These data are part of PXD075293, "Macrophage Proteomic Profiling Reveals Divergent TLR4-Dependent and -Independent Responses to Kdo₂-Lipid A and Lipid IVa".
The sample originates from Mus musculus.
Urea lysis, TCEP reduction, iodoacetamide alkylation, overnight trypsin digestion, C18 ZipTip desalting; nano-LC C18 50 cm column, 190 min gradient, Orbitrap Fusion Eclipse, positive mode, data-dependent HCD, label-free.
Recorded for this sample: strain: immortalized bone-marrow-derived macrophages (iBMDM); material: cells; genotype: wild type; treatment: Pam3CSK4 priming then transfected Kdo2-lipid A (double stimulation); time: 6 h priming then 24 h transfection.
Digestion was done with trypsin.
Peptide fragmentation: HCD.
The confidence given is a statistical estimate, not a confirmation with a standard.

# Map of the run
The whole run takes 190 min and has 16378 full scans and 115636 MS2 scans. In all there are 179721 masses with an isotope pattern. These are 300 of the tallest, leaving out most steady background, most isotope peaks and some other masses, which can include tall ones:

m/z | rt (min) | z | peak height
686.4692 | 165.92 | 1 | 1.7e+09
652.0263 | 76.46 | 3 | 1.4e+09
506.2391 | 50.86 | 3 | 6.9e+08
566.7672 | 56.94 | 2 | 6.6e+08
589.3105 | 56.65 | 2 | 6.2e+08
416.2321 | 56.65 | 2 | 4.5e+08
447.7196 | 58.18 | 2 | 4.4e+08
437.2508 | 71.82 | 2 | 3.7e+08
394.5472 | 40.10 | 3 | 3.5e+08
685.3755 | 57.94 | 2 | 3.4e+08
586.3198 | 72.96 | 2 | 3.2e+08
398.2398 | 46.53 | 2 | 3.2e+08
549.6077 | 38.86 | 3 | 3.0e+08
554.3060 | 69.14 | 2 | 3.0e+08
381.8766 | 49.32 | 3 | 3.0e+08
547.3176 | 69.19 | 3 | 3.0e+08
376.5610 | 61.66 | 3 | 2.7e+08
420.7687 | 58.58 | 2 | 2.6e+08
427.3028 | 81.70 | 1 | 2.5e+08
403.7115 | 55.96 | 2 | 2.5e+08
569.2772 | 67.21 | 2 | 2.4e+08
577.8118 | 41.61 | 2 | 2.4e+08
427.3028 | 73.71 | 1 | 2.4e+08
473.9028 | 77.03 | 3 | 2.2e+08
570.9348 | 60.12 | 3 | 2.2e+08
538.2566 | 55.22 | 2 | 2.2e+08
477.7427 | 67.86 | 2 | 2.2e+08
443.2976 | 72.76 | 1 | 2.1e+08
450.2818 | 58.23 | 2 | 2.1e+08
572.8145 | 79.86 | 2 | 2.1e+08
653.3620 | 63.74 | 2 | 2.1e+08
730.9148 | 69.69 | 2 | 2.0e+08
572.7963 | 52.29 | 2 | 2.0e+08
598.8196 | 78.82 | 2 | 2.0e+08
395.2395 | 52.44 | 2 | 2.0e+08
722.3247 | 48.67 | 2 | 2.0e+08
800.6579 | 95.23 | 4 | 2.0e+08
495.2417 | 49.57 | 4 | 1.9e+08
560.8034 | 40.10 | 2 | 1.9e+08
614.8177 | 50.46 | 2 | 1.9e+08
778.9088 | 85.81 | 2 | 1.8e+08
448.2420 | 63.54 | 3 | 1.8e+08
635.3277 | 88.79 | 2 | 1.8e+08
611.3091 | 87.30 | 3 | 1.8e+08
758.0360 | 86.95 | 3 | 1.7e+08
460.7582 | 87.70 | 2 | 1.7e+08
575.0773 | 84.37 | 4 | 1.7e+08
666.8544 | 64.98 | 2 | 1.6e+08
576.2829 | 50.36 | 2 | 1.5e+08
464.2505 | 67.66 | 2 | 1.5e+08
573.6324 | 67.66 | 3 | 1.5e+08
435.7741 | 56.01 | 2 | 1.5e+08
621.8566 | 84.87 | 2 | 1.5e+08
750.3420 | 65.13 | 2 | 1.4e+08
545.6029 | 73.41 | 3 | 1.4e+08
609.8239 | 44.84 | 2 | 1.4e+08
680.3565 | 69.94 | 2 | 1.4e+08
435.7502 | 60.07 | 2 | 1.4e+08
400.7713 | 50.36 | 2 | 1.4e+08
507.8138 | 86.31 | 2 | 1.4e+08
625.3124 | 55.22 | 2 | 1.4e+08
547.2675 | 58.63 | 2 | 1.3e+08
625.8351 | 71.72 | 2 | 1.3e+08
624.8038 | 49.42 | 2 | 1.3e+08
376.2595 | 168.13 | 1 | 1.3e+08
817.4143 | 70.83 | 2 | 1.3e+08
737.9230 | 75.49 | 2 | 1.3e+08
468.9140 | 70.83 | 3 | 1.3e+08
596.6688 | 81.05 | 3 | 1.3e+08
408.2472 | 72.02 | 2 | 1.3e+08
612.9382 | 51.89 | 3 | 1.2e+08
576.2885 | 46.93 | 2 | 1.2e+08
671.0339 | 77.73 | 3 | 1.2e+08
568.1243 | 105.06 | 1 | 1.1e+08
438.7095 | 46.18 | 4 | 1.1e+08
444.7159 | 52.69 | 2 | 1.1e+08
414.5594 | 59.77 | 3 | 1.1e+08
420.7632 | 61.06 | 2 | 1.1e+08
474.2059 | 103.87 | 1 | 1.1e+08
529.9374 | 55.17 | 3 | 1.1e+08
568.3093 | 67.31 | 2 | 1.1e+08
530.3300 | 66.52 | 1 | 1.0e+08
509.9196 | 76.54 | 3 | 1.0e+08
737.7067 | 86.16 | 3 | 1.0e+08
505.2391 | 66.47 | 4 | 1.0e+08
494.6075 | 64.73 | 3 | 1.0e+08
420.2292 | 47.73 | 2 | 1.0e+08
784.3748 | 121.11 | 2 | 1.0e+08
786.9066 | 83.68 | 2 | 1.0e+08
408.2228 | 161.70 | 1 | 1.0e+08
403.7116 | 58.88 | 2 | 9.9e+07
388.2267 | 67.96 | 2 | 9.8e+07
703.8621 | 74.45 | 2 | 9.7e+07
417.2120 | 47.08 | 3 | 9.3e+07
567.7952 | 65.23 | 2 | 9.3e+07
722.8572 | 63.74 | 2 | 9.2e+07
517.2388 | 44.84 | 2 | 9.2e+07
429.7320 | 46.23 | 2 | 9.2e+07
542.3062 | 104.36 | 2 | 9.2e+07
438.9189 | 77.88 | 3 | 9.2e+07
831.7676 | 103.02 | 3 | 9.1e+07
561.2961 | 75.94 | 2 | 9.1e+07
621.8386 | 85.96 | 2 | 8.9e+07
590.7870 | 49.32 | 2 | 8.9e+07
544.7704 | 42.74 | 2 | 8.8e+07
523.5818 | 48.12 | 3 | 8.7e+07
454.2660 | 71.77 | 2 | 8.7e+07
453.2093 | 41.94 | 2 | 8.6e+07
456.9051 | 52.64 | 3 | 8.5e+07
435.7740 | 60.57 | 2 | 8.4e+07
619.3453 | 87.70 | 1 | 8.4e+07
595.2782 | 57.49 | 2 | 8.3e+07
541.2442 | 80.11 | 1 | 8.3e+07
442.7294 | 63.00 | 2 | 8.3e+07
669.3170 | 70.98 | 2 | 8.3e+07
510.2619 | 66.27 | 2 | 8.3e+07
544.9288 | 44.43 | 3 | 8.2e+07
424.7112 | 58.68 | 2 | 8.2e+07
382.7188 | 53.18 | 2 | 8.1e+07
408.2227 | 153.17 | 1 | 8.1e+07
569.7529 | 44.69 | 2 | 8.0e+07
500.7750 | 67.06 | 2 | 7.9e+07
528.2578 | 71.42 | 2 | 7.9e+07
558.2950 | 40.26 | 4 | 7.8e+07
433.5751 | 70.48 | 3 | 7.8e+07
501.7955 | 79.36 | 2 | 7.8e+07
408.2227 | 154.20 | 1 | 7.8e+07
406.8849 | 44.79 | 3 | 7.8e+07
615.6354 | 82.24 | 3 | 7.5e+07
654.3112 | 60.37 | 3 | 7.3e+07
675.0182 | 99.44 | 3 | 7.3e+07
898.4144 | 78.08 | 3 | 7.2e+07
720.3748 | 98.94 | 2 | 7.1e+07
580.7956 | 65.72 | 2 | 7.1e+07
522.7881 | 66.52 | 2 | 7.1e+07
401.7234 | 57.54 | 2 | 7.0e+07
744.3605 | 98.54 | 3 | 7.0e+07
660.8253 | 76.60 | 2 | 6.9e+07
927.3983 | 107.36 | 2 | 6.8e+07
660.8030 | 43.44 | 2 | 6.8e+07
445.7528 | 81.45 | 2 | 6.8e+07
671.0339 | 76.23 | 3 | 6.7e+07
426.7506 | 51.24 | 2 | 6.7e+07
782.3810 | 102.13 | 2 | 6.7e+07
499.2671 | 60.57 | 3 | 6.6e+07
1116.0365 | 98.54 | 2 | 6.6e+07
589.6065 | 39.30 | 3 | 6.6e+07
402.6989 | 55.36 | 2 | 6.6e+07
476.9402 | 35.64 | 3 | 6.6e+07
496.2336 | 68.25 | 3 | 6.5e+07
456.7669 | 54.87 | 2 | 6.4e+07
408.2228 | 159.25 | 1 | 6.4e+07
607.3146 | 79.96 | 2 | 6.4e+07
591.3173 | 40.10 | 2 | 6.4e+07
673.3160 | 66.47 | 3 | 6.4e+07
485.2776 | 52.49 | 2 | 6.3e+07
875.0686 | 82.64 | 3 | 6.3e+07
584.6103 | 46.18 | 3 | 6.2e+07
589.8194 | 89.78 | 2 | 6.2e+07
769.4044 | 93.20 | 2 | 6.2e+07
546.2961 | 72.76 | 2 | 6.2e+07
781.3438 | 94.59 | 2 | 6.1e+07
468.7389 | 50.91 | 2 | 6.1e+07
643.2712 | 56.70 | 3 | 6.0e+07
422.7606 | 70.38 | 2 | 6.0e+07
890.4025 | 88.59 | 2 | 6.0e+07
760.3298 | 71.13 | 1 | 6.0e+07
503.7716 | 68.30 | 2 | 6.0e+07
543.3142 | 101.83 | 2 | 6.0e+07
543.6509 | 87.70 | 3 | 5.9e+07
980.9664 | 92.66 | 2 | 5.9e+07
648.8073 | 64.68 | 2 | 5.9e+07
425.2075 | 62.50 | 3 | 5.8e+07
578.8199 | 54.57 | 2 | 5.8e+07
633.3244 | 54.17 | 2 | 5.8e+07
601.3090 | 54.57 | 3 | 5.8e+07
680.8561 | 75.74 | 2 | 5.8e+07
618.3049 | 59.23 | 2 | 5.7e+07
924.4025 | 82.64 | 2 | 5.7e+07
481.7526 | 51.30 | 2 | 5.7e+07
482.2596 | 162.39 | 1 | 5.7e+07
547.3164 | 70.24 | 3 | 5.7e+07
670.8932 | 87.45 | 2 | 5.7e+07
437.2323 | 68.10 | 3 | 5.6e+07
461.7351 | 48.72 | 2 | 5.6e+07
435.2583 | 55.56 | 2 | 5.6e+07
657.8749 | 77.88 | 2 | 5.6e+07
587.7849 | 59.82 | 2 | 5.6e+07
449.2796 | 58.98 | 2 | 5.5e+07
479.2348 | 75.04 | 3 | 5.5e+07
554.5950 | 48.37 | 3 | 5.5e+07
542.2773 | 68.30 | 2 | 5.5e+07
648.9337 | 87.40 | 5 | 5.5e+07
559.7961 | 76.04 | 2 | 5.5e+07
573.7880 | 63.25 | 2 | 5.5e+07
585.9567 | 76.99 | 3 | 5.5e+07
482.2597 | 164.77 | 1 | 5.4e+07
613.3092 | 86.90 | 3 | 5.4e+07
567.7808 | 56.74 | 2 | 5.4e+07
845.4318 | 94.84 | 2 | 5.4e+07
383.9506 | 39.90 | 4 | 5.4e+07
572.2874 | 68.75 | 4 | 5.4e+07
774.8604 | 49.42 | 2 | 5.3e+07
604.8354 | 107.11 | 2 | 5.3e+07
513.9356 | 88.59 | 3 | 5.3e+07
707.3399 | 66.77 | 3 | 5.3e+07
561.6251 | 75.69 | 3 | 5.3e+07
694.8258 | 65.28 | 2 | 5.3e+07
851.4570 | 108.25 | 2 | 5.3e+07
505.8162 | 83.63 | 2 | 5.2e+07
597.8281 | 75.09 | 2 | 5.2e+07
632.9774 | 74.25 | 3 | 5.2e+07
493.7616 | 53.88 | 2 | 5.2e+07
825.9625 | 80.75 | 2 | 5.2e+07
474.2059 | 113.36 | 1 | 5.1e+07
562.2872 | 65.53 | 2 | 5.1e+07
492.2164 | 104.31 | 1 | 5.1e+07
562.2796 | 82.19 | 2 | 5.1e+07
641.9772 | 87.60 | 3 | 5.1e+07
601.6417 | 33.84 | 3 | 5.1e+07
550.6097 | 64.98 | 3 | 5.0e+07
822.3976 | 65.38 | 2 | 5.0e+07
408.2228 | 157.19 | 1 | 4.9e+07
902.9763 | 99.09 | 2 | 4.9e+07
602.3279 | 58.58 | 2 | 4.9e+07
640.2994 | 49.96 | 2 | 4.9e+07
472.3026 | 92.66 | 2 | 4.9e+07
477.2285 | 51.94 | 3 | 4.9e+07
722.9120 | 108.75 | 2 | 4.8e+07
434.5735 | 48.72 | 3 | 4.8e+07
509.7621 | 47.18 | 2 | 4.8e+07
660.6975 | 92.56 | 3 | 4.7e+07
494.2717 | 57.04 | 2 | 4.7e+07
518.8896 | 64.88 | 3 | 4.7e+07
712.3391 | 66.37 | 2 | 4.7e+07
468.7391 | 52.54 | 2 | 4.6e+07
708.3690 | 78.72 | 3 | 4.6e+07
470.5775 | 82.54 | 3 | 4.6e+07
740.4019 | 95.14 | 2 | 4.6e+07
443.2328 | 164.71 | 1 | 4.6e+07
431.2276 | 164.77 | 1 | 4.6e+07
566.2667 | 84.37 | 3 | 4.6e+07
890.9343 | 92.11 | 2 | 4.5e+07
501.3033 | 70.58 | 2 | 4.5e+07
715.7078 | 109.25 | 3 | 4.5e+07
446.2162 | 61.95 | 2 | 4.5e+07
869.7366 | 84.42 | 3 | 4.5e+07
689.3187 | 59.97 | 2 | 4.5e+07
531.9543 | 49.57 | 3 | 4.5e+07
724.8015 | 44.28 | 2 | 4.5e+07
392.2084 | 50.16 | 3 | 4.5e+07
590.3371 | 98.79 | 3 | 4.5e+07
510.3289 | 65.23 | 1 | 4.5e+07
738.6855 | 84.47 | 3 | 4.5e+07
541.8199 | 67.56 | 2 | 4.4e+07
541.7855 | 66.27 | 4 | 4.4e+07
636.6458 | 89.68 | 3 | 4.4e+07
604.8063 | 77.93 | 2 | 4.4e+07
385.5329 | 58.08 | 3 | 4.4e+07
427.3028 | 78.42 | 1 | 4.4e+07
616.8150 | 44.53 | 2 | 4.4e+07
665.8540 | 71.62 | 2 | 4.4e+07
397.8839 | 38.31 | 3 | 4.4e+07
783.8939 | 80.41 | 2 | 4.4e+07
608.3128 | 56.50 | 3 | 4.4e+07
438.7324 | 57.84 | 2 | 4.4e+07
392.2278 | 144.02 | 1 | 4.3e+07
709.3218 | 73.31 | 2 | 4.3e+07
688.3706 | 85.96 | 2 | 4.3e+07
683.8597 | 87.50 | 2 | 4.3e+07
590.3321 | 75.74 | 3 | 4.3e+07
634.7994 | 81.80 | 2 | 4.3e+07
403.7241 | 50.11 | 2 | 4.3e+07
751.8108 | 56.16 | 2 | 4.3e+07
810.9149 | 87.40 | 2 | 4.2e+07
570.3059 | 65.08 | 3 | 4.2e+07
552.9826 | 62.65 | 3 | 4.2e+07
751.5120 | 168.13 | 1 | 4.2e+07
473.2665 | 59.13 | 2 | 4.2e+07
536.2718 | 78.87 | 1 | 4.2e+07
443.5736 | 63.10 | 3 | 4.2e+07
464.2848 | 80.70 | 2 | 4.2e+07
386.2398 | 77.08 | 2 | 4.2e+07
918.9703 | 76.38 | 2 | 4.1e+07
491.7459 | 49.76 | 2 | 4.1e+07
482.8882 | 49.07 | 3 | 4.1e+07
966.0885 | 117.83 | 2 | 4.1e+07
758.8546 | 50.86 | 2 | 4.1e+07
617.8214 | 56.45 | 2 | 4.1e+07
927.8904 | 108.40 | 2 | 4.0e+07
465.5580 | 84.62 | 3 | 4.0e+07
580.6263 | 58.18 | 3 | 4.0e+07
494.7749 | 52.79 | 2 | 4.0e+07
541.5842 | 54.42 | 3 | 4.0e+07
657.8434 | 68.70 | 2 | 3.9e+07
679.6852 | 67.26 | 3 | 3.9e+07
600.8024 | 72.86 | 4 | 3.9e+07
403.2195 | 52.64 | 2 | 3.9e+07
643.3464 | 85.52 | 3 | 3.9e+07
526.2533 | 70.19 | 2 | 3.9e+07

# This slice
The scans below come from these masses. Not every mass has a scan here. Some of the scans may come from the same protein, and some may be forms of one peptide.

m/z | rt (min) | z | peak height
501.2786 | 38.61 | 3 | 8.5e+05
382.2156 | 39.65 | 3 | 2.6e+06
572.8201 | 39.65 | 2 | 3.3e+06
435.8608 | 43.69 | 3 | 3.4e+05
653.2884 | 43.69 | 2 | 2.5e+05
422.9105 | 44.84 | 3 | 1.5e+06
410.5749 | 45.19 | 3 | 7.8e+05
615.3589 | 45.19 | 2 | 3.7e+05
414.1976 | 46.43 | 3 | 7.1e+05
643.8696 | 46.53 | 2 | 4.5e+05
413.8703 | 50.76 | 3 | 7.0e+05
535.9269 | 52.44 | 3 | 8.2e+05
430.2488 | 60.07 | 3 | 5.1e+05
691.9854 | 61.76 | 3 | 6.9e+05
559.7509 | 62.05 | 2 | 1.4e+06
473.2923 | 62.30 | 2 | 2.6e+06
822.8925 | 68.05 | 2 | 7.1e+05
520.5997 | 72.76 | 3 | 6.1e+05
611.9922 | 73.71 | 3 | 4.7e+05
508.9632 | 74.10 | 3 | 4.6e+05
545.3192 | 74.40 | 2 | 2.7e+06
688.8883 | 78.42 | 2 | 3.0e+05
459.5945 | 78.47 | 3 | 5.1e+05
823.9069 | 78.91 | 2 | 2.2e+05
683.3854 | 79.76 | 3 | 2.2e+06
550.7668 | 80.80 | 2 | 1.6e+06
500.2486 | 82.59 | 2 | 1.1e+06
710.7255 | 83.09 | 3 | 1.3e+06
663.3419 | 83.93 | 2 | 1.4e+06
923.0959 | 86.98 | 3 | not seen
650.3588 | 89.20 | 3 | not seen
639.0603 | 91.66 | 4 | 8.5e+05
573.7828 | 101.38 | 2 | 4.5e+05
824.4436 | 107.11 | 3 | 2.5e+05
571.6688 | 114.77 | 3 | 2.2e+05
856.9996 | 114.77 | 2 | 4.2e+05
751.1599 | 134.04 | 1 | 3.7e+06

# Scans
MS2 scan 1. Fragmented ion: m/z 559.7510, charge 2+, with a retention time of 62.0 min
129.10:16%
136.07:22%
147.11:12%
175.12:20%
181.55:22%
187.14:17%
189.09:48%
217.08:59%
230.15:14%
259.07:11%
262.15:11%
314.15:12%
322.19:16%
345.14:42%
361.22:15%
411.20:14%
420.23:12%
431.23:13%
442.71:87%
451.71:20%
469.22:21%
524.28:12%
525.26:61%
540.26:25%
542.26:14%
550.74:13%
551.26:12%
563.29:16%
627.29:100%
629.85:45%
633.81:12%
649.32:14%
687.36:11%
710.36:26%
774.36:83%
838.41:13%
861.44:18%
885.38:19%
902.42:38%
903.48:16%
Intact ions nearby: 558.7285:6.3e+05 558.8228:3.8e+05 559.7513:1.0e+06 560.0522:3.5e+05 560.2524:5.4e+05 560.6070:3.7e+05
Sequence: SEQFSAM(ox)FR
P(correct): 0.99
Source protein: Tubulin beta-6 chain (Tubb6, Q922F4)
Peak annotations:
- y1, 175.12
- y2, 322.19
- y3, 469.22
- y4, 540.26
- y5, 627.29
- y5 2+, 314.15
- y6, 774.36
- y7, 902.42
- y7 2+, 451.71
- b2, 217.08
- b3, 345.14
- y5-CH4SO, 563.29
- y6-CH4SO, 710.36
- y7-CH4SO, 838.41
- y7-NH3, 885.38
- y7-H2O 2+, 442.71
- a2, 189.09
- parent-H2O 2+, 550.74

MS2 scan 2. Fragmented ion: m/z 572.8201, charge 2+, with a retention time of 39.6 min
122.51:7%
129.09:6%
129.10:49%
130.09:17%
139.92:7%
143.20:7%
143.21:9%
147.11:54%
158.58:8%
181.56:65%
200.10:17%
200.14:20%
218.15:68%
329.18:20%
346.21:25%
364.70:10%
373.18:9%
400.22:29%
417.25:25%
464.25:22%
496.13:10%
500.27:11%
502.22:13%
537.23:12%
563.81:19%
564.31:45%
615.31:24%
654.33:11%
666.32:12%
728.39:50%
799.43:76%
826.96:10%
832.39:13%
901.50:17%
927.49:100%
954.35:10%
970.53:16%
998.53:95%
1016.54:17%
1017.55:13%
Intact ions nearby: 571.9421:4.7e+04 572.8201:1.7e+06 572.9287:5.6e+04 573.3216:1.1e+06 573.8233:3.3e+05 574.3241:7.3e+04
Sequence: QATDLKAAQAK
P(correct): 0.95
Source protein: G patch domain-containing protein 1 (Gpatch1, Q9DBM1)
Peak annotations:
- y1, 147.11
- y2, 218.15
- y3, 346.21
- y4, 417.25
- b2, 200.10
- b6 2+, 329.18
- b7, 728.39
- b7 2+, 364.70
- b8, 799.43
- b8 2+, 400.22
- b9, 927.49
- b9 2+, 464.25
- b10, 998.53
- y1-H2O, 129.10
- y1-NH3, 130.09
- y2-H2O, 200.14
- y10-NH3 2+, 500.27
- a10, 970.53
- parent-H2O 2+, 563.81
- parent-NH3 2+, 564.31

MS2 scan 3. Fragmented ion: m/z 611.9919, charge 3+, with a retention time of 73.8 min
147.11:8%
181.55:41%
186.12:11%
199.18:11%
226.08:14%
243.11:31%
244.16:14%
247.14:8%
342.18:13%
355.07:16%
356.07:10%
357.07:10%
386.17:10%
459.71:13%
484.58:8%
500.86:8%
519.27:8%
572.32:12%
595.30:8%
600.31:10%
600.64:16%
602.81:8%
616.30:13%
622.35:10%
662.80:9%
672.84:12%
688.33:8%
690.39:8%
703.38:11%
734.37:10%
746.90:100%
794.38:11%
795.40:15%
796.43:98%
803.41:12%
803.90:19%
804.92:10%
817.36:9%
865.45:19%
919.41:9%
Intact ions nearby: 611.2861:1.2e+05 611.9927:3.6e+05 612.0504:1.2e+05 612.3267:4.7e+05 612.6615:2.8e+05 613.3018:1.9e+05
Sequence: NQVSYVRPAEPAFLSR
P(correct): 0.90
Source protein: Uncharacterized protein KIAA1143 homolog (Q8K039)
Peak annotations:
- y6, 690.39
- y10 2+, 572.32
- y12 2+, 703.38
- y13 2+, 746.90
- y14 2+, 796.43
- b2, 243.11
- b3, 342.18
- b2-NH3, 226.08

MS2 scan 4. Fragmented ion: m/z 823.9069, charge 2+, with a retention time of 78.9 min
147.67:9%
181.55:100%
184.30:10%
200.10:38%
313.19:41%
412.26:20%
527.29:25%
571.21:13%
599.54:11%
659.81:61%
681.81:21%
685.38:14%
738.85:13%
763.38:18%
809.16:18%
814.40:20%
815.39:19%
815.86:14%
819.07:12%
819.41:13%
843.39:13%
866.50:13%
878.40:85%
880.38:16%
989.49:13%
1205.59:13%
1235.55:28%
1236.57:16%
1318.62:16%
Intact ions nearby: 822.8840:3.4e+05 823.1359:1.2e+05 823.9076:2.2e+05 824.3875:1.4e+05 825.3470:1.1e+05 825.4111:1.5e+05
Sequence: (cam)-AALVDLEP(ox)GTMDSVR
P(correct): 0.20
Other candidates: (cam)-AALVDLEPGTM(ox)DSVR, 0.15
These differ only in where the modification sits.
Source protein: Tubulin beta-6 chain (Tubb6, Q922F4), if the peptide is right
Peak annotations, assuming the first:
- y8, 878.40
- y11, 1235.55
- b2, 200.10
- b3, 313.19
- b4, 412.26
- b5, 527.29
- parent-NH3 2+, 815.39

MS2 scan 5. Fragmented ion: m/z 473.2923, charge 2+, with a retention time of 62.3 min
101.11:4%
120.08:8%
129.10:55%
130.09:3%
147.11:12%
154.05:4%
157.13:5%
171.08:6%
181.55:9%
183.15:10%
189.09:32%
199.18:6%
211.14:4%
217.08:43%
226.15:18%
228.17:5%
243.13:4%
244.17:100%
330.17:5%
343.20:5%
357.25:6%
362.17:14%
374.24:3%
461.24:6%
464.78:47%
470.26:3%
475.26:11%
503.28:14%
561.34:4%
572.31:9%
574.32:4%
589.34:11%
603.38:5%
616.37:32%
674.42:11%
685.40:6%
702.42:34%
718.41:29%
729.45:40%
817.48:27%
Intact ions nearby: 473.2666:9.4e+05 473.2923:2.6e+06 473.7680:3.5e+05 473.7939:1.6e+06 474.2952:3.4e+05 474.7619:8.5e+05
Sequence: KVDFVIPK
P(correct): 0.99
Source protein: Cold shock domain-containing protein E1 (Csde1, Q91W50)
Peak annotations:
- y1, 147.11
- y2, 244.17
- y3, 357.25
- y5, 603.38
- y6, 718.41
- y7, 817.48
- b2, 228.17
- b3, 343.20
- b5, 589.34
- b6, 702.42
- y1-H2O, 129.10
- y1-NH3, 130.09
- y2-H2O, 226.15
- b2-NH3, 211.14
- b5-NH3, 572.31
- b6-NH3, 685.40
- a1, 101.11
- a5, 561.34
- a6, 674.42
- parent-NH3 2+, 464.78
- internal-VDF, 362.17
- internal-VDFV, 461.24
- internal-DFVI, 475.26
- imm(F), 120.08

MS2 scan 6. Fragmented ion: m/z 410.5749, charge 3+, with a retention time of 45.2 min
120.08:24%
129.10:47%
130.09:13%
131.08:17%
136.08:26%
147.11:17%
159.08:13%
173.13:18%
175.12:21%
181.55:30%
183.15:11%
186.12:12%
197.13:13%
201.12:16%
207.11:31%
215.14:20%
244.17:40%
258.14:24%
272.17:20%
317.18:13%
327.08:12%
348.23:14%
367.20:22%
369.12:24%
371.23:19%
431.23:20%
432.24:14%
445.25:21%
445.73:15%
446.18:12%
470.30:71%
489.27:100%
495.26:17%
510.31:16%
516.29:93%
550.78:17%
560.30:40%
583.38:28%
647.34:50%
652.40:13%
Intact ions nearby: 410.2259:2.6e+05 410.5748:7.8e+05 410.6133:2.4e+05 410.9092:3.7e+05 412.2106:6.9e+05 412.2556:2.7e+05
Sequence: KEIVLSAGSTPK
P(correct): 0.99
Source protein: Cytoplasmic dynein 1 heavy chain 1 (Dync1h1, Q9JHU4)
Peak annotations:
- y1, 147.11
- y2, 244.17
- y4, 432.24
- y5, 489.27
- y6, 560.30
- y7, 647.34
- b2, 258.14
- b3, 371.23
- b4, 470.30
- b5, 583.38
- y1-H2O, 129.10
- y1-NH3, 130.09
- b6-H2O, 652.40
- internal-SA-CO, 131.08
- internal-SA, 159.08
- internal-LS-CO, 173.13
- internal-LS, 201.12

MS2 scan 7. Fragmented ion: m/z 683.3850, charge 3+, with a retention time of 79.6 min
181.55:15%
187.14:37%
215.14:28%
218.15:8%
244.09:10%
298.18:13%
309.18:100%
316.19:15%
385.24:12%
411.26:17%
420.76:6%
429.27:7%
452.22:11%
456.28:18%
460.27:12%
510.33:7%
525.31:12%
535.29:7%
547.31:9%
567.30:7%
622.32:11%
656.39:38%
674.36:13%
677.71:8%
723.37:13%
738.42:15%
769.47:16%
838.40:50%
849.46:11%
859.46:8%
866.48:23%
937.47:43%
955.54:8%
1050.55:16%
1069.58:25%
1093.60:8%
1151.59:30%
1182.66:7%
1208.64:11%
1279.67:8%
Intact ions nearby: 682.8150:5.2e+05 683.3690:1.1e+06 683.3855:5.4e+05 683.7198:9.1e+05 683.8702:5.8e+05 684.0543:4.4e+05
Sequence: RFGVPVIADGGIQNVGHIAK
P(correct): 0.99
Source protein: Inosine-5'-monophosphate dehydrogenase 2 (Impdh2, P24547)
Peak annotations:
- y2, 218.15
- y5, 525.31
- y7, 738.42
- y8, 866.48
- y11, 1093.60
- y11 2+, 547.31
- y12, 1208.64
- y13, 1279.67
- b4, 460.27
- b6, 656.39
- b7, 769.47
- b7 2+, 385.24
- b8 2+, 420.76
- b9, 955.54
- b11, 1069.58
- b11 2+, 535.29
- b12, 1182.66
- b17 2+, 859.46
- y8-NH3, 849.46
- parent-NH3 3+, 677.71
- internal-ADG, 244.09
Probable co-eluting peptide: TLTIVDTGIGM(ox)TK, 2+, precursor 683.37. Ions: b2 215.14, b3 316.19, b4 429.27, y4 452.22, y6 622.32, y7 723.37, y8 838.40, y9 937.47, y10 1050.55, y11 1151.59

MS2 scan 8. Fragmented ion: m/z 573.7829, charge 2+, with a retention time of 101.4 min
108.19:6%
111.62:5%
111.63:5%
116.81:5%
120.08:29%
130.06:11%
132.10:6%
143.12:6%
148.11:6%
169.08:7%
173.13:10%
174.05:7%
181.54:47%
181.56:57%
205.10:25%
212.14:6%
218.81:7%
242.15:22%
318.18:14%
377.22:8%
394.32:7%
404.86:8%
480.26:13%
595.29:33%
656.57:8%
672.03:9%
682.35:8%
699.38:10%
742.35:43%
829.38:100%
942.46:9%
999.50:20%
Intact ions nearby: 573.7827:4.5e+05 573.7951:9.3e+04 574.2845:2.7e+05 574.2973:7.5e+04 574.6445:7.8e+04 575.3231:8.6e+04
Sequence: FGISFDTFGR
P(correct): 0.99
Source protein: Methionine--tRNA ligase, cytoplasmic (Mars1, Q68FL6)
Peak annotations:
- y4, 480.26
- y5, 595.29
- y6, 742.35
- y7, 829.38
- y8, 942.46
- y9, 999.50
- b2, 205.10
- b3, 318.18
- imm(F), 120.08

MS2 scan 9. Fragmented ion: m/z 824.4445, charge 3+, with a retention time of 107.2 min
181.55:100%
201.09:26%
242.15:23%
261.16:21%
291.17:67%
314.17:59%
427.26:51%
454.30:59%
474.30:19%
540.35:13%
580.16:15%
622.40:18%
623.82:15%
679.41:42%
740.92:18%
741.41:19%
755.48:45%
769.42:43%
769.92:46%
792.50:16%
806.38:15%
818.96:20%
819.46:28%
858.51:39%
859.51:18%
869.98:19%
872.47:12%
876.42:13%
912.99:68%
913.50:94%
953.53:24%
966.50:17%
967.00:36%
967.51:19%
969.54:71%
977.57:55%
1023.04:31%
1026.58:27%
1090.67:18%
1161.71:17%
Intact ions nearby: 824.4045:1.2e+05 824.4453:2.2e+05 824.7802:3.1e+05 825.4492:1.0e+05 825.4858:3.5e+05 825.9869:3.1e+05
Sequence: AELLISTVGP(ox)EEC(cam)VVPFLTRPK
P(correct): 0.35
Source protein: Methionine--tRNA ligase, cytoplasmic (Mars1, Q68FL6), if the peptide is right
Peak annotations:
- y7, 858.51
- y15 2+, 872.47
- y17 2+, 966.50
- y18 2+, 1023.04
- b2, 201.09
- b3, 314.17
- b4, 427.26
- b5, 540.35
- y17 2+ 13C, 967.00

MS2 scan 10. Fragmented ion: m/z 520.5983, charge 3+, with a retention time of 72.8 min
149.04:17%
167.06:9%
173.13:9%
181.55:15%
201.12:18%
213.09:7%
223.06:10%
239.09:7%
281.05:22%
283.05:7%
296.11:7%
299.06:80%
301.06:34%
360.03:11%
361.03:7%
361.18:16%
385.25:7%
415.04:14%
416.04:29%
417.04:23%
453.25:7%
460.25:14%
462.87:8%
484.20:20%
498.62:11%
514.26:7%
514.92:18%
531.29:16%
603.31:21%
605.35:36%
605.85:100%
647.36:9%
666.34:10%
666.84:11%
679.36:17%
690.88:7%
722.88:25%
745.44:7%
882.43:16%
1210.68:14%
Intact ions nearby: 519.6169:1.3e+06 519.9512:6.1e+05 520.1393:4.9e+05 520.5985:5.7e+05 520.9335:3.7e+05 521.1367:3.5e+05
Sequence: DLERPAEAFAVGER
P(correct): 0.99
Source protein: Sorting nexin-20 (Snx20, Q9D2Y5)
Peak annotations:
- y3, 361.18
- y4, 460.25
- y5, 531.29
- y12 2+, 666.34
- y13 2+, 722.88
- b4, 514.26
- b8, 882.43
- a2, 201.12
- parent-NH3 3+, 514.92

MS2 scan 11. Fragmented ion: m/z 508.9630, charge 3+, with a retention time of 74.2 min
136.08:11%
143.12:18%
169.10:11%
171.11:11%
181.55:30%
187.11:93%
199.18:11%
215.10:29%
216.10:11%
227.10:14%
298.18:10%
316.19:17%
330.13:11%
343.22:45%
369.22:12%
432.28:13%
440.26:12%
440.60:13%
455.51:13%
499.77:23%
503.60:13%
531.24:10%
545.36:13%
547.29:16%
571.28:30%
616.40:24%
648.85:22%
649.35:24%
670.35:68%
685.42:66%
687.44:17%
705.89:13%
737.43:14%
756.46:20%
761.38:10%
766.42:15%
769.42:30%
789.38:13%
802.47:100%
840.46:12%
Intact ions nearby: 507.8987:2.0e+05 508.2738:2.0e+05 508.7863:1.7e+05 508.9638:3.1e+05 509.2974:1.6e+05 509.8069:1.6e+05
Sequence: (cam)-REDLVVAPAGVTLK
P(correct): 0.15
Other candidates: RE(cam)DLVVAPAGVTLK, 0.10; RED(cam)LVVAPAGVTLK, 0.10
These differ only in where the modification sits.
Source protein: Inosine-5'-monophosphate dehydrogenase 2 (Impdh2, P24547), if the peptide is right
Peak annotations, assuming the first:
- y7, 685.42
- y7 2+, 343.22
- y8, 756.46
- b4, 571.28
- b5, 670.35
- b6, 769.42
- b7, 840.46

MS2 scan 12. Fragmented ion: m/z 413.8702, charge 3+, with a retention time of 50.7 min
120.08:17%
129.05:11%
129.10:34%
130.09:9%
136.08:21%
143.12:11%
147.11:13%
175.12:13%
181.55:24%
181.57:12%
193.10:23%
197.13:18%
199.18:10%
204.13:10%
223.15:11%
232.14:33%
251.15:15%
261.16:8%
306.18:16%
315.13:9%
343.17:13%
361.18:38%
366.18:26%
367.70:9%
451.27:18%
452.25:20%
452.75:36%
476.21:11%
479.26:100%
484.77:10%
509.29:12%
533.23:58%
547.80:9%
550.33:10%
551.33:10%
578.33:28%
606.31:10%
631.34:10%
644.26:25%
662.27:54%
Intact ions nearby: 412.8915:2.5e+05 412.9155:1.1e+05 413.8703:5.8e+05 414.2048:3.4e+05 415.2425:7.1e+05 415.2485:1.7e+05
Sequence: HIDLVEGDEGR
P(correct): 0.99
Source protein: Hexokinase-1 (Hk1, P17710)
Peak annotations:
- y1, 175.12
- y2, 232.14
- y3, 361.18
- y4, 476.21
- y5, 533.23
- y6, 662.27
- b2, 251.15
- b3, 366.18
- b4, 479.26
- b5, 578.33
- y3-H2O, 343.17
- y6-H2O, 644.26
- a2, 223.15
- a4, 451.27
- a5, 550.33

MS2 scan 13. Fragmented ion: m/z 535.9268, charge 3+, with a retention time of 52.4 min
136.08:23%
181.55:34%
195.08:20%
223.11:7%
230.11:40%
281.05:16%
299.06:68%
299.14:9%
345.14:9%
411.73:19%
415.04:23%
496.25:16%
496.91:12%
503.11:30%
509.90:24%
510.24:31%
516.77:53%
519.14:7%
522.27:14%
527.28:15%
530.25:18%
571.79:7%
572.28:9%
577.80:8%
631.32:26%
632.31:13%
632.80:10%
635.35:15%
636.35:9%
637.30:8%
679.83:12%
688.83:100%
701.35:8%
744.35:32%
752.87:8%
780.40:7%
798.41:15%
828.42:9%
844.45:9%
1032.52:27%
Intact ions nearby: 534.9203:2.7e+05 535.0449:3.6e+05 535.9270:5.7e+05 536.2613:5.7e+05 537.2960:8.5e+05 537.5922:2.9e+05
Sequence: TQDTQPHYIYSPR
P(correct): 0.99
Source protein: Cytoplasmic dynein 1 heavy chain 1 (Dync1h1, Q9JHU4)
Peak annotations:
- y4, 522.27
- y5, 635.35
- y6, 798.41
- y8, 1032.52
- y8 2+, 516.77
- y10 2+, 631.32
- y11 2+, 688.83
- y12 2+, 752.87
- b2, 230.11
- b3, 345.14
- y6-H2O, 780.40
- y9-H2O 2+, 571.79
- y9-NH3 2+, 572.28
- y11-H2O 2+, 679.83
- y12-NH3 2+, 744.35
- parent-NH3 3+, 530.25
- imm(Y), 136.08

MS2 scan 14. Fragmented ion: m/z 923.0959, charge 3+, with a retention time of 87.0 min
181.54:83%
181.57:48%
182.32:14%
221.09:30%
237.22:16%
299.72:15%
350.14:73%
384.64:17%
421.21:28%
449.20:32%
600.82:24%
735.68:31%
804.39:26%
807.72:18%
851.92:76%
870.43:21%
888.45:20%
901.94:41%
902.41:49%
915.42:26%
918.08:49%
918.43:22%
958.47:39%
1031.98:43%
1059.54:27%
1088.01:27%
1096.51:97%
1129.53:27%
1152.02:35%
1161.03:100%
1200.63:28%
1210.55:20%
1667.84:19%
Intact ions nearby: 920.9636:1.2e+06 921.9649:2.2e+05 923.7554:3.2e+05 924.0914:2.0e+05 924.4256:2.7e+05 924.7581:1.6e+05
Sequence: YGEIEEMNVC(cam)DNLGDHLVGNVYVK
P(correct): 0.60
Source protein: Splicing factor U2AF 26 kDa subunit (U2af1l4, Q8BGJ9), if the peptide is right
Peak annotations:
- y11, 1200.63
- y11 2+, 600.82
- y15 2+, 851.92
- y17 2+, 958.47
- b2, 221.09
- b3, 350.14

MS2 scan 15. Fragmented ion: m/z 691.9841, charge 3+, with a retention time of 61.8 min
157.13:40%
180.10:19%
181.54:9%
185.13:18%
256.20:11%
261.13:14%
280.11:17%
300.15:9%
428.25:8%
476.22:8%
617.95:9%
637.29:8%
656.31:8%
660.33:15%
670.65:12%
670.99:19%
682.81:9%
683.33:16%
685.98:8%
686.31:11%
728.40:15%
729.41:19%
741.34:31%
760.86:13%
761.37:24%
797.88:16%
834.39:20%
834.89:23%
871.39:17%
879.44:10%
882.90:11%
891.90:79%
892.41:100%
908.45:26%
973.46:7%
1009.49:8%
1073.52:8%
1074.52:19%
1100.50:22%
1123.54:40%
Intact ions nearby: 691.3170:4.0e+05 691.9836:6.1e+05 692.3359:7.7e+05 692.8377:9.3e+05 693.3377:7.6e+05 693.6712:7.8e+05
Sequence: FGQM(ox)LGSNM(ox)TEFHSQISK
P(correct): 0.60
Source protein: Cytoplasmic dynein 1 heavy chain 1 (Dync1h1, Q9JHU4), if the peptide is right
Peak annotations:
- y13 2+, 741.34
- y14 2+, 797.88
- y15 2+, 871.39
- parent-CH4SO 3+, 670.65
- parent-H2O 3+, 685.98
- parent-NH3 3+, 686.31
- parent-CH4SO 3+ 13C, 670.99

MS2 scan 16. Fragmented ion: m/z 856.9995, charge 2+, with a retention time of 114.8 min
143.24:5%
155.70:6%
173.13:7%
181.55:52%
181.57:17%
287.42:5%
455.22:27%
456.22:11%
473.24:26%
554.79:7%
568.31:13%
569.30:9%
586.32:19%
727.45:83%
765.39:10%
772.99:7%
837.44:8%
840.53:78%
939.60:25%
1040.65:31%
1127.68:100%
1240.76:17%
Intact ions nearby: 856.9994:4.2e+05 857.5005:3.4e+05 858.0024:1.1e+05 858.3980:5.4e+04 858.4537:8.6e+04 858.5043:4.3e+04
Sequence: SLSNAISTVLPLTQLR
P(correct): 0.90
Source protein: Cytoplasmic dynein 1 heavy chain 1 (Dync1h1, Q9JHU4)
Peak annotations:
- y6, 727.45
- y7, 840.53
- y8, 939.60
- y9, 1040.65
- y10, 1127.68
- y11, 1240.76
- b5, 473.24
- b6, 586.32
- b5-H2O, 455.22
- b6-H2O, 568.31
- b6-NH3, 569.30
- a2, 173.13

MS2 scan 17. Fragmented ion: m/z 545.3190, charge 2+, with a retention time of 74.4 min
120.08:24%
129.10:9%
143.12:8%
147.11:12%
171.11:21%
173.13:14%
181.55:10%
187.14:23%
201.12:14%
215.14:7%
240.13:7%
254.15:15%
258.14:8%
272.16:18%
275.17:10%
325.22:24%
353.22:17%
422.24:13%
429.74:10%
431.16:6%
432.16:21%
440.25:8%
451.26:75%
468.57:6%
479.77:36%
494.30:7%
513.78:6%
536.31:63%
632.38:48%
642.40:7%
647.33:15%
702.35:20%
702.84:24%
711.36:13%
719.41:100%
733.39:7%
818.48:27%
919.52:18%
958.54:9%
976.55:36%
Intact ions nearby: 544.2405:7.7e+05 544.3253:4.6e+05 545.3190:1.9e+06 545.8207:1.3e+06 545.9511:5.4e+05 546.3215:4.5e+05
Sequence: IGTVSPLFQK
P(correct): 0.99
Source protein: Methionine--tRNA ligase, cytoplasmic (Mars1, Q68FL6)
Peak annotations:
- y1, 147.11
- y2, 275.17
- y3, 422.24
- y5, 632.38
- y6, 719.41
- y7, 818.48
- y8, 919.52
- y9, 976.55
- b2, 171.11
- b3, 272.16
- y1-H2O, 129.10
- y2-NH3, 258.14
- y8-H2O 2+, 451.26
- y9-H2O, 958.54
- y9-H2O 2+, 479.77
- b3-H2O, 254.15
- b4-H2O, 353.22
- b5-H2O, 440.25
- a2, 143.12
- parent-H2O 2+, 536.31
- internal-TV-CO, 173.13
- internal-TV, 201.12
- imm(F), 120.08

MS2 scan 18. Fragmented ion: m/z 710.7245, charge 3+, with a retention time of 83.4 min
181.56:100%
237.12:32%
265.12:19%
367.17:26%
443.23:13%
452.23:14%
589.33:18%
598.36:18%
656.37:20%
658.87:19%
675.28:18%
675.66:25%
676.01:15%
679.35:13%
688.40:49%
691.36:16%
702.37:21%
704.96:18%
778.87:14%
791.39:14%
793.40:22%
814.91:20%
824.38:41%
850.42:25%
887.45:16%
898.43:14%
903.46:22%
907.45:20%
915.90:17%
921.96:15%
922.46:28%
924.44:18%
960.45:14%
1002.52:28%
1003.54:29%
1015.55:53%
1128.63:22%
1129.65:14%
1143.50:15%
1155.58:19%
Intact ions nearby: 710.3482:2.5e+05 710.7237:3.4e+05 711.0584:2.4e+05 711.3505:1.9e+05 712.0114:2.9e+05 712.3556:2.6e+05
Sequence: EK(cam)YPSLQVIGGNVVTAAQAK
P(correct): 0.20
Other candidates: E(cam)KYPSLQVIGGNVVTAAQAK, 0.10; (cam)-EKYPSLQVIGGNVVTAAQAK, 0.05
These differ only in where the modification sits.
Source protein: Inosine-5'-monophosphate dehydrogenase 2 (Impdh2, P24547), if the peptide is right
Peak annotations, assuming the first:
- y6, 589.33
- y7, 688.40
- y11, 1015.55
- y12, 1128.63
- b7, 903.46
- b7 2+, 452.23
- b8, 1002.52
- b7-H2O 2+, 443.23

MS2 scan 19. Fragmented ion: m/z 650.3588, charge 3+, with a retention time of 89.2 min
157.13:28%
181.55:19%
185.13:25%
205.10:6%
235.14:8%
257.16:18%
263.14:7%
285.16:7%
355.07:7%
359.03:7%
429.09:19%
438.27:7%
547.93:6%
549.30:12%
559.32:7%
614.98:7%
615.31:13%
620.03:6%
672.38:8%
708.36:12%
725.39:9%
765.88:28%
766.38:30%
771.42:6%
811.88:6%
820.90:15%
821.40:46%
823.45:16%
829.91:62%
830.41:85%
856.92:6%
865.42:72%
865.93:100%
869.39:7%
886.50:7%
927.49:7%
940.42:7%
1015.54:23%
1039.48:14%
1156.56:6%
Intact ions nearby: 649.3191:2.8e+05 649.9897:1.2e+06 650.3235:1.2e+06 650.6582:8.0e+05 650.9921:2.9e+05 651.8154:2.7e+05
Sequence: FGVPVIADGGIQNVGH(cam)IAK
P(correct): 0.25
Other candidates: FGVPVIAD(cam)GGIQNVGHIAK, 0.05; FGVPVIADGGIQNVGHIAK(cam), 0.05
These differ only in where the modification sits.
Source protein: Inosine-5'-monophosphate dehydrogenase 2 (Impdh2, P24547), if the peptide is right
Peak annotations, assuming the first:
- y14 2+, 725.39
- y16 2+, 823.45
- y16 3+, 549.30
- b2, 205.10

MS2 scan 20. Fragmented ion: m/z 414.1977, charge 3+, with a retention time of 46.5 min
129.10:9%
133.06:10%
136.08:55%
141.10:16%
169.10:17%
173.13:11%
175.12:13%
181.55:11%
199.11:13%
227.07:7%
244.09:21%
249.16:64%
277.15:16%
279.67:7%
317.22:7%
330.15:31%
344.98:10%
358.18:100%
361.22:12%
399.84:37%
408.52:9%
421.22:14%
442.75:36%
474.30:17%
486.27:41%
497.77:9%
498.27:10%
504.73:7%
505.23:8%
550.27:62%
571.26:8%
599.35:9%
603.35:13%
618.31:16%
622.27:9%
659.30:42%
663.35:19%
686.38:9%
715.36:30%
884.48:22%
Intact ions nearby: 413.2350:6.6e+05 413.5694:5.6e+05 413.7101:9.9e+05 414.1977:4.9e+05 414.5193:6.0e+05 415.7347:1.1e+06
Sequence: VDQYLYHM(ox)R
P(correct): 0.90
Source protein: Hexokinase-2 (Hk2, O08528)
Peak annotations:
- y1, 175.12
- y4, 622.27
- y8 2+, 571.26
- y7-NH3 2+, 505.23
- parent-NH3 3+, 408.52
- imm(Y), 136.08

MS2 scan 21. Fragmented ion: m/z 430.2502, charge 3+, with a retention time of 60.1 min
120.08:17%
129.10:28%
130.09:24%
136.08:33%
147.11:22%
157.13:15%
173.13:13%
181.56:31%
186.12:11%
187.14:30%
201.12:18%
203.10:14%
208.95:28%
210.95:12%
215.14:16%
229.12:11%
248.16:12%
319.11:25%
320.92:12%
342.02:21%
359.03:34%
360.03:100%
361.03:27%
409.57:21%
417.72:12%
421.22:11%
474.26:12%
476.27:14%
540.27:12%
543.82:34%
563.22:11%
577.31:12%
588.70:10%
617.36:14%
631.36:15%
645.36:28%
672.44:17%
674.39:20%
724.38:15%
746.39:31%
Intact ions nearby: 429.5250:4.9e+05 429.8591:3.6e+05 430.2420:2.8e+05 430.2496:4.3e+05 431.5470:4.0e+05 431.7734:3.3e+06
Sequence: TTIEEDKIVLK
P(correct): 0.60
Source protein: Actin-histidine N-methyltransferase (Setd3, Q91WC0), if the peptide is right
Peak annotations:
- y1, 147.11
- y9 2+, 543.82
- b2, 203.10
- y1-H2O, 129.10
- y1-NH3, 130.09

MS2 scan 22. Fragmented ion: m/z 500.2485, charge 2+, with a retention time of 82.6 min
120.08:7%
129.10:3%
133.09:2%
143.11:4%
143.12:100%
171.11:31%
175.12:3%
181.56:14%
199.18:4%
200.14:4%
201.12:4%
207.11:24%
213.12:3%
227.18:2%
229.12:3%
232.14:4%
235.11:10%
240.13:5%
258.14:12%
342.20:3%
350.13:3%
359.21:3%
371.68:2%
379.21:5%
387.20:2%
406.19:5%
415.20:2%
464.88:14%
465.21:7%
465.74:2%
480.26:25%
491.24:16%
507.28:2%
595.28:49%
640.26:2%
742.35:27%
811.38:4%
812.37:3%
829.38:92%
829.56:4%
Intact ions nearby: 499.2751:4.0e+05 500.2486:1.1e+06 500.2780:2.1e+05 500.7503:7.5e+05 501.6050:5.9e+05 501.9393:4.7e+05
Against scan 8, the neutral mass is about 147.07 Da lighter. Shared peaks include scan 8's y4, y5, y6 and y7. Shifted by that mass: that scan's b3 to 171.11 (b2 here).
Sequence: GISFDTFGR
P(correct): 0.99
Source protein: Methionine--tRNA ligase, cytoplasmic (Mars1, Q68FL6)
Peak annotations:
- y1, 175.12
- y2, 232.14
- y3, 379.21
- y4, 480.26
- y5, 595.28
- y6, 742.35
- y6 2+, 371.68
- y7, 829.38
- y7 2+, 415.20
- b2, 171.11
- b3, 258.14
- y7-H2O, 811.38
- y7-NH3, 812.37
- y7-H2O 2+, 406.19
- b3-H2O, 240.13
- b4-H2O, 387.20
- a2, 143.12
- parent-H2O 2+, 491.24
- internal-IS, 201.12
- internal-SF-CO, 207.11
- internal-SF, 235.11
- internal-SFD, 350.13
- imm(F), 120.08

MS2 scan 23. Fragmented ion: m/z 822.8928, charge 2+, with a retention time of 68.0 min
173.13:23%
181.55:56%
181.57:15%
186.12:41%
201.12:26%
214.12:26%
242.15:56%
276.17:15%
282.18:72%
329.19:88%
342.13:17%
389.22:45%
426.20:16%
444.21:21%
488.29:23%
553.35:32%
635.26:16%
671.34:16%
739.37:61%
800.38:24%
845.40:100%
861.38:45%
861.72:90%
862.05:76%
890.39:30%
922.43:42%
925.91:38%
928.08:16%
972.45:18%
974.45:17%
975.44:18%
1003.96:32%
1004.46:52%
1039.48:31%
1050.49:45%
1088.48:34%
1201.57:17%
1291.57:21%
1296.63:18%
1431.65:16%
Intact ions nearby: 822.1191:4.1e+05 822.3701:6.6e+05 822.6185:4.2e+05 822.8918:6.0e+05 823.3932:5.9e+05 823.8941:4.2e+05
Sequence: unassigned

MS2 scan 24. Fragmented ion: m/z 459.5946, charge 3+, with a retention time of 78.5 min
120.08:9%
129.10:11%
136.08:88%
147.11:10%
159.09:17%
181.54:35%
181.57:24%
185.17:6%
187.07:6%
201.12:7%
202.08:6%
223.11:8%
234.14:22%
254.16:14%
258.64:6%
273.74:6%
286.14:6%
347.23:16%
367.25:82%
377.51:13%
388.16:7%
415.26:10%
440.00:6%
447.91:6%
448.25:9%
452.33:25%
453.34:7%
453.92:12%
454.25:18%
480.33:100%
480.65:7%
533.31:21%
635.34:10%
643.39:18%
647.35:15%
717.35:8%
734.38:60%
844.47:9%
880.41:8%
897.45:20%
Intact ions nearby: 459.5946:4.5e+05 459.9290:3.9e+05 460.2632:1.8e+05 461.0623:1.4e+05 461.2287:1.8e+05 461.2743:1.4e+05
Sequence: RPILYSNWLSK
P(correct): 0.99
Source protein: Cytoplasmic dynein 1 heavy chain 1 (Dync1h1, Q9JHU4)
Peak annotations:
- y1, 147.11
- y2, 234.14
- y3, 347.23
- y4, 533.31
- y5, 647.35
- y6, 734.38
- y7, 897.45
- b2, 254.16
- b3, 367.25
- b4, 480.33
- b5, 643.39
- b7, 844.47
- y1-H2O, 129.10
- y4-NH3 2+, 258.64
- y6-NH3, 717.35
- y7-NH3, 880.41
- a4, 452.33
- parent-NH3 3+, 453.92
- internal-LS, 201.12
- internal-SN, 202.08
- imm(Y), 136.08
- imm(W), 159.09
- parent-NH3 3+ 13C, 454.25

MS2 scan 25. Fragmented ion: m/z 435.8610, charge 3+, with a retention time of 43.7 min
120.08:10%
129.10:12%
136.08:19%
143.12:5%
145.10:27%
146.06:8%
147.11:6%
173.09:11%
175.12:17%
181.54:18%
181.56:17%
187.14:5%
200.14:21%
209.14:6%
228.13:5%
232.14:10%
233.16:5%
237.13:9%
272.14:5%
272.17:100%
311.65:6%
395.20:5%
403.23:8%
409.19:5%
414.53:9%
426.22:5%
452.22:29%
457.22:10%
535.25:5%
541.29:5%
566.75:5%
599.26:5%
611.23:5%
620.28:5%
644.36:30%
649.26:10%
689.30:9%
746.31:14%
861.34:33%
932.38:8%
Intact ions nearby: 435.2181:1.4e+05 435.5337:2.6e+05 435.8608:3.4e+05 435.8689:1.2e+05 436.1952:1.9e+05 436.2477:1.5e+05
Sequence: HVYGYSM(ox)GYGR
P(correct): 0.99
Source protein: 14 kDa phosphohistidine phosphatase (Phpt1, Q9DAK9)
Peak annotations:
- y1, 175.12
- y2, 232.14
- y3, 395.20
- y4, 452.22
- y5, 599.26
- b2, 237.13
- b4, 457.22
- b5, 620.28
- b6-H2O, 689.30
- a2, 209.14
- parent-CH4SO 3+, 414.53
- imm(Y), 136.08

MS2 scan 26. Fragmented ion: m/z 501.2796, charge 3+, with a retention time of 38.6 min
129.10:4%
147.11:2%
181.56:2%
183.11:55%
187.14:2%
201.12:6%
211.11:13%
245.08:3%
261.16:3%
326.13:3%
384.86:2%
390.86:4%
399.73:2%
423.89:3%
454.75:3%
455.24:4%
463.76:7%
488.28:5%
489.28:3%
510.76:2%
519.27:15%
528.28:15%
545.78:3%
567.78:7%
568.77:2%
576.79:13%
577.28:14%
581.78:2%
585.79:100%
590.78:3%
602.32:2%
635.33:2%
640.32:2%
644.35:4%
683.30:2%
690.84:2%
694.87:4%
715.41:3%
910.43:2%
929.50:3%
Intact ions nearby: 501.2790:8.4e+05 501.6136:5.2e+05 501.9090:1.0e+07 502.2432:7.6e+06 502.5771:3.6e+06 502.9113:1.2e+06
Sequence: ITTEKPAGAISGTQK
P(correct): 0.90
Source protein: Inhibitor of nuclear factor kappa-B kinase subunit epsilon (Ikbke, Q9R0T8)
Peak annotations:
- y1, 147.11
- y10, 929.50
- y13 2+, 644.35
- y14 2+, 694.87
- y1-H2O, 129.10
- a2, 187.14

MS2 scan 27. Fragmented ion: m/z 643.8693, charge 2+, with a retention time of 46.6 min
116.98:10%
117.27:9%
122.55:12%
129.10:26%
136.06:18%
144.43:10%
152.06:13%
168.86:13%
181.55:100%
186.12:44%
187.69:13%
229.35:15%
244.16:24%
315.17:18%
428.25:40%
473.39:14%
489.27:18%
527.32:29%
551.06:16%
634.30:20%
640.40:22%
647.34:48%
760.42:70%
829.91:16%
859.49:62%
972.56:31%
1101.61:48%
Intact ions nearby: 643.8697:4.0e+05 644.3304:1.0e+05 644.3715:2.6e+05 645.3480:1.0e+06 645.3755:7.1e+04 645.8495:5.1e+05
Against scan 6, the neutral mass is about 57.02 Da heavier. Recurring here: that scan's y2, y5 and y7. Shifted by that mass: scan 6's b2 to 315.17 (b3 here), b3 to 428.25 (b4 here), b4 to 527.32 (b5 here), b5 to 640.40 (b6 here).
Sequence: GKEIVLSAGSTPK
P(correct): 0.99
Source protein: Cytoplasmic dynein 1 heavy chain 1 (Dync1h1, Q9JHU4)
Peak annotations:
- y2, 244.16
- y5, 489.27
- y7, 647.34
- y8, 760.42
- y9, 859.49
- y10, 972.56
- y11, 1101.61
- b2, 186.12
- b3, 315.17
- b4, 428.25
- b5, 527.32
- b6, 640.40
- y1-H2O, 129.10

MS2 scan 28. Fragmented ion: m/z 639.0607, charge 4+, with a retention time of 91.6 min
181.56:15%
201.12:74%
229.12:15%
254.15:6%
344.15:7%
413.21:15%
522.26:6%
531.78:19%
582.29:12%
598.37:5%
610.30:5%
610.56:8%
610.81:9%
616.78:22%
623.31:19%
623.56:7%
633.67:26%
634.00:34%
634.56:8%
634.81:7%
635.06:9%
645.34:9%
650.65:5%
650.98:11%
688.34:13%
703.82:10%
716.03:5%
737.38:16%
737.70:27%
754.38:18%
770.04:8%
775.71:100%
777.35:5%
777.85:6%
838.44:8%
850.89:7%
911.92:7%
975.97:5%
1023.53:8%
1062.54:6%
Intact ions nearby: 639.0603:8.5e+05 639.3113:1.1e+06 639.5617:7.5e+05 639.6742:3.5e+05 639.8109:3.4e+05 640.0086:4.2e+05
Sequence: DIDFLKEEEHDRFLEEIM(ox)TK
P(correct): 0.60
Source protein: Inosine-5'-monophosphate dehydrogenase 2 (Impdh2, P24547), if the peptide is right
Peak annotations:
- y15 3+, 650.65
- y16 3+, 688.34
- y17 3+, 737.38
- y18 3+, 775.71
- y19 4+, 610.30
- b2, 229.12
- b3, 344.15
- a2, 201.12
- parent-H2O 4+, 634.56
- parent-NH3 4+, 634.81
- y19 4+ 13C, 610.56
- y19 4+ 13C2, 610.81
- parent-NH3 4+ 13C, 635.06
- y15 3+ 13C, 650.98

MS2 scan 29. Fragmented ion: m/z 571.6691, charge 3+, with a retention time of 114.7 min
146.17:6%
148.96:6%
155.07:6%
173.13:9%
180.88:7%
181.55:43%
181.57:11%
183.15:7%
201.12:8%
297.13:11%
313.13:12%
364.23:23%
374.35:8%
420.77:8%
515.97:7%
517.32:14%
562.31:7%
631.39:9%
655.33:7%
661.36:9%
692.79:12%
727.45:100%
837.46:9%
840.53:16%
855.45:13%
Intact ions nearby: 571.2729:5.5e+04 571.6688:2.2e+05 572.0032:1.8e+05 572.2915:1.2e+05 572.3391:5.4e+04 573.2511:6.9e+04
Sequence: SLSNAISTVLPLTQLR
P(correct): 0.90
Source protein: Cytoplasmic dynein 1 heavy chain 1 (Dync1h1, Q9JHU4)
Peak annotations:
- y6, 727.45
- y6 2+, 364.23
- y7, 840.53
- y7 2+, 420.77
- b2, 201.12
- b9-H2O, 855.45
- a2, 173.13

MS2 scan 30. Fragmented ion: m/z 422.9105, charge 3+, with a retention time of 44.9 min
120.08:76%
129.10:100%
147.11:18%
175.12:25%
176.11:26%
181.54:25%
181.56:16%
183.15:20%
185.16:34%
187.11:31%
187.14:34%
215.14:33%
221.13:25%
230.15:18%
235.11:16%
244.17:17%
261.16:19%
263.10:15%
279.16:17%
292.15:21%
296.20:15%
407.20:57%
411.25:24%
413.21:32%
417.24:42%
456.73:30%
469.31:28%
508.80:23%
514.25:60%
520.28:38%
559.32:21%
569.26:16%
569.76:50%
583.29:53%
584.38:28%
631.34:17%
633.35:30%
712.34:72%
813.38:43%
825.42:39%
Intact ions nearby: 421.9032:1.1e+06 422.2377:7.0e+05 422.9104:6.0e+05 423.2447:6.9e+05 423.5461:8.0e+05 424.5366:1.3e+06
Sequence: KVTLLEGDHVR
P(correct): 0.99
Source protein: Cold shock domain-containing protein E1 (Csde1, Q91W50)
Peak annotations:
- y1, 175.12
- y3, 411.25
- y5, 583.29
- y5 2+, 292.15
- y6, 712.34
- y7, 825.42
- y7 2+, 413.21
- y9 2+, 520.28
- parent-NH3 3+, 417.24

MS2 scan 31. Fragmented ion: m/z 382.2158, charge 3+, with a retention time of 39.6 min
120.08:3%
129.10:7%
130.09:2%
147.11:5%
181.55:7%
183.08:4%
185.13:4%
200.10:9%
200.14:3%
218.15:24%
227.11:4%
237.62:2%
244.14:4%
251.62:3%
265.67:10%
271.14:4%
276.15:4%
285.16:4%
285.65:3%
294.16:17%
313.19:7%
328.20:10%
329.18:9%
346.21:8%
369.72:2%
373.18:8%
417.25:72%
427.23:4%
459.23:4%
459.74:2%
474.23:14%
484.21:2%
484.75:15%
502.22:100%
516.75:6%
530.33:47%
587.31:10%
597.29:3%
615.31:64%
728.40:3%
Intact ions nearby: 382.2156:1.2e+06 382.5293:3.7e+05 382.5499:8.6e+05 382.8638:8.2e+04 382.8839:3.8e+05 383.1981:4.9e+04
The same neutral mass as scan 2, in a different charge state and at about the same time. Shared peaks include scan 2's b2, b6 2+, b7, y1, y2, y3 and y4.
Sequence: QATDLKAAQAK
P(correct): 0.99
Source protein: G patch domain-containing protein 1 (Gpatch1, Q9DBM1)
Peak annotations:
- y1, 147.11
- y2, 218.15
- y3, 346.21
- y4, 417.25
- b2, 200.10
- b6 2+, 329.18
- b7, 728.40
- y1-H2O, 129.10
- y1-NH3, 130.09
- y2-H2O, 200.14
- y3-H2O, 328.20
- b2-NH3, 183.08
- internal-AAQ, 271.14

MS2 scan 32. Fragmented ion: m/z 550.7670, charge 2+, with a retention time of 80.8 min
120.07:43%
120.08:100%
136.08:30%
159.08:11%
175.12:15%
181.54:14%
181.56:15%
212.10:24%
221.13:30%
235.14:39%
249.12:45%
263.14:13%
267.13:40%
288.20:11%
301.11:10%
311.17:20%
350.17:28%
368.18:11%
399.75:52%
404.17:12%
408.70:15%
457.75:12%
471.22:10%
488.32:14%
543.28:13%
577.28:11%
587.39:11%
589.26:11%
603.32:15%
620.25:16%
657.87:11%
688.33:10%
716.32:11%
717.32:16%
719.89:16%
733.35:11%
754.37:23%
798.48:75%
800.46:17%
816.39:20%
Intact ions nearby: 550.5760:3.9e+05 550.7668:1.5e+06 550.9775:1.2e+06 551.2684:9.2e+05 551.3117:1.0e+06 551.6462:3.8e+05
Sequence: VYNEAGVTFT
P(correct): 0.90
Source protein: Glutamate dehydrogenase 1, mitochondrial (Glud1, P26443)
Peak annotations:
- y1, 120.07
- y2, 267.13
- y3, 368.18
- b2, 263.14
- b7, 733.35
- y2-H2O, 249.12
- y3-H2O, 350.17
- b7-NH3, 716.32
- b8-H2O, 816.39
- a2, 235.14
- imm(F), 120.08
- imm(Y), 136.08

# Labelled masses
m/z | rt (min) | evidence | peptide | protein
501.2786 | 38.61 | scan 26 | ITTEKPAGAISGTQK | Ikbke
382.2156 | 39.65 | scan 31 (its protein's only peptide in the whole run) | QATDLKAAQAK | Gpatch1 (rests on one peptide)
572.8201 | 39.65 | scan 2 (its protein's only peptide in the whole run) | QATDLKAAQAK | Gpatch1 (rests on one peptide)
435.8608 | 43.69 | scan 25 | HVYGYSM(ox)GYGR | Phpt1
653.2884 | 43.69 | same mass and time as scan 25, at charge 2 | HVYGYSM(ox)GYGR | Phpt1
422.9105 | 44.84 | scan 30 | KVTLLEGDHVR | Csde1
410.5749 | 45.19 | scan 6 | KEIVLSAGSTPK | Dync1h1
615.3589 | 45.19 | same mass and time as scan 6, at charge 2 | KEIVLSAGSTPK | Dync1h1
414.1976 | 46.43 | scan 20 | VDQYLYHM(ox)R | Hk2
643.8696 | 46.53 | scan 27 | GKEIVLSAGSTPK | Dync1h1
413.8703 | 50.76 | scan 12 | HIDLVEGDEGR | Hk1
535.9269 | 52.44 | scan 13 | TQDTQPHYIYSPR | Dync1h1
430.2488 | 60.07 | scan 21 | TTIEEDKIVLK (uncertain) | Setd3, if the peptide is right
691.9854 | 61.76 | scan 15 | FGQM(ox)LGSNM(ox)TEFHSQISK (uncertain) | Dync1h1, if the peptide is right
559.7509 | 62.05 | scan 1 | SEQFSAM(ox)FR | Tubb6
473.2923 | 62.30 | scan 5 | KVDFVIPK | Csde1
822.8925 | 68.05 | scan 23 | unknown | -
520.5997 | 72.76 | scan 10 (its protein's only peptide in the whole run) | DLERPAEAFAVGER | Snx20 (rests on one peptide)
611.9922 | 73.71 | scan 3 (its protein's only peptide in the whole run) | NQVSYVRPAEPAFLSR | Uncharacterized protein KIAA1143 homolog (Q8K039) (rests on one peptide)
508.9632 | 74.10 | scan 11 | (cam)-REDLVVAPAGVTLK (only a guess) | Impdh2, if the peptide is right
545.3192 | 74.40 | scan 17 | IGTVSPLFQK | Mars1
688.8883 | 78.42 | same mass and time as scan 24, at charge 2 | RPILYSNWLSK | Dync1h1
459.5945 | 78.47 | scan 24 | RPILYSNWLSK | Dync1h1
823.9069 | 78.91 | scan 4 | (cam)-AALVDLEP(ox)GTMDSVR (only a guess) | Tubb6, if the peptide is right
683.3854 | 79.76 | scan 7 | RFGVPVIADGGIQNVGHIAK | Impdh2
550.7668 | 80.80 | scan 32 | VYNEAGVTFT | Glud1
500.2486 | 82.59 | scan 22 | GISFDTFGR | Mars1
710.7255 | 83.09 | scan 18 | EK(cam)YPSLQVIGGNVVTAAQAK (only a guess) | Impdh2, if the peptide is right
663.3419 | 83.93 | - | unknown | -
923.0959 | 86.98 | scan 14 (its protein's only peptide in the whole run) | YGEIEEMNVC(cam)DNLGDHLVGNVYVK (uncertain) | U2af1l4, if the peptide is right (rests on one peptide)
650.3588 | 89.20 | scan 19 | FGVPVIADGGIQNVGH(cam)IAK (only a guess) | Impdh2, if the peptide is right
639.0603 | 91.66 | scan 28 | DIDFLKEEEHDRFLEEIM(ox)TK (uncertain) | Impdh2, if the peptide is right
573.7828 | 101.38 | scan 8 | FGISFDTFGR | Mars1
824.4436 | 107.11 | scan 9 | AELLISTVGP(ox)EEC(cam)VVPFLTRPK (only a guess) | Mars1, if the peptide is right
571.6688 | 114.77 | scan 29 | SLSNAISTVLPLTQLR | Dync1h1
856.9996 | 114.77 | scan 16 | SLSNAISTVLPLTQLR | Dync1h1
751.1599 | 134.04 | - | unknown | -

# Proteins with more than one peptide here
- Scans 5 and 30: 2 peptides of Cold shock domain-containing protein E1 (Csde1, Q91W50). These scans cover residues 288-295 and 307-317 of its 798 residues.
- Scans 6, 13, 16, 24, 27 and 29: 5 peptides of Cytoplasmic dynein 1 heavy chain 1 (Dync1h1, Q9JHU4). These scans cover residues 2783-2795, 2867-2877, 3909-3921 and 4574-4589 of its 4644 residues. Scan 15 may belong here too.
- Scans 8, 17 and 22: 3 peptides of Methionine--tRNA ligase, cytoplasmic (Mars1, Q68FL6). These scans cover residues 349-358 and 797-806 of its 902 residues. Scan 9 may belong here too.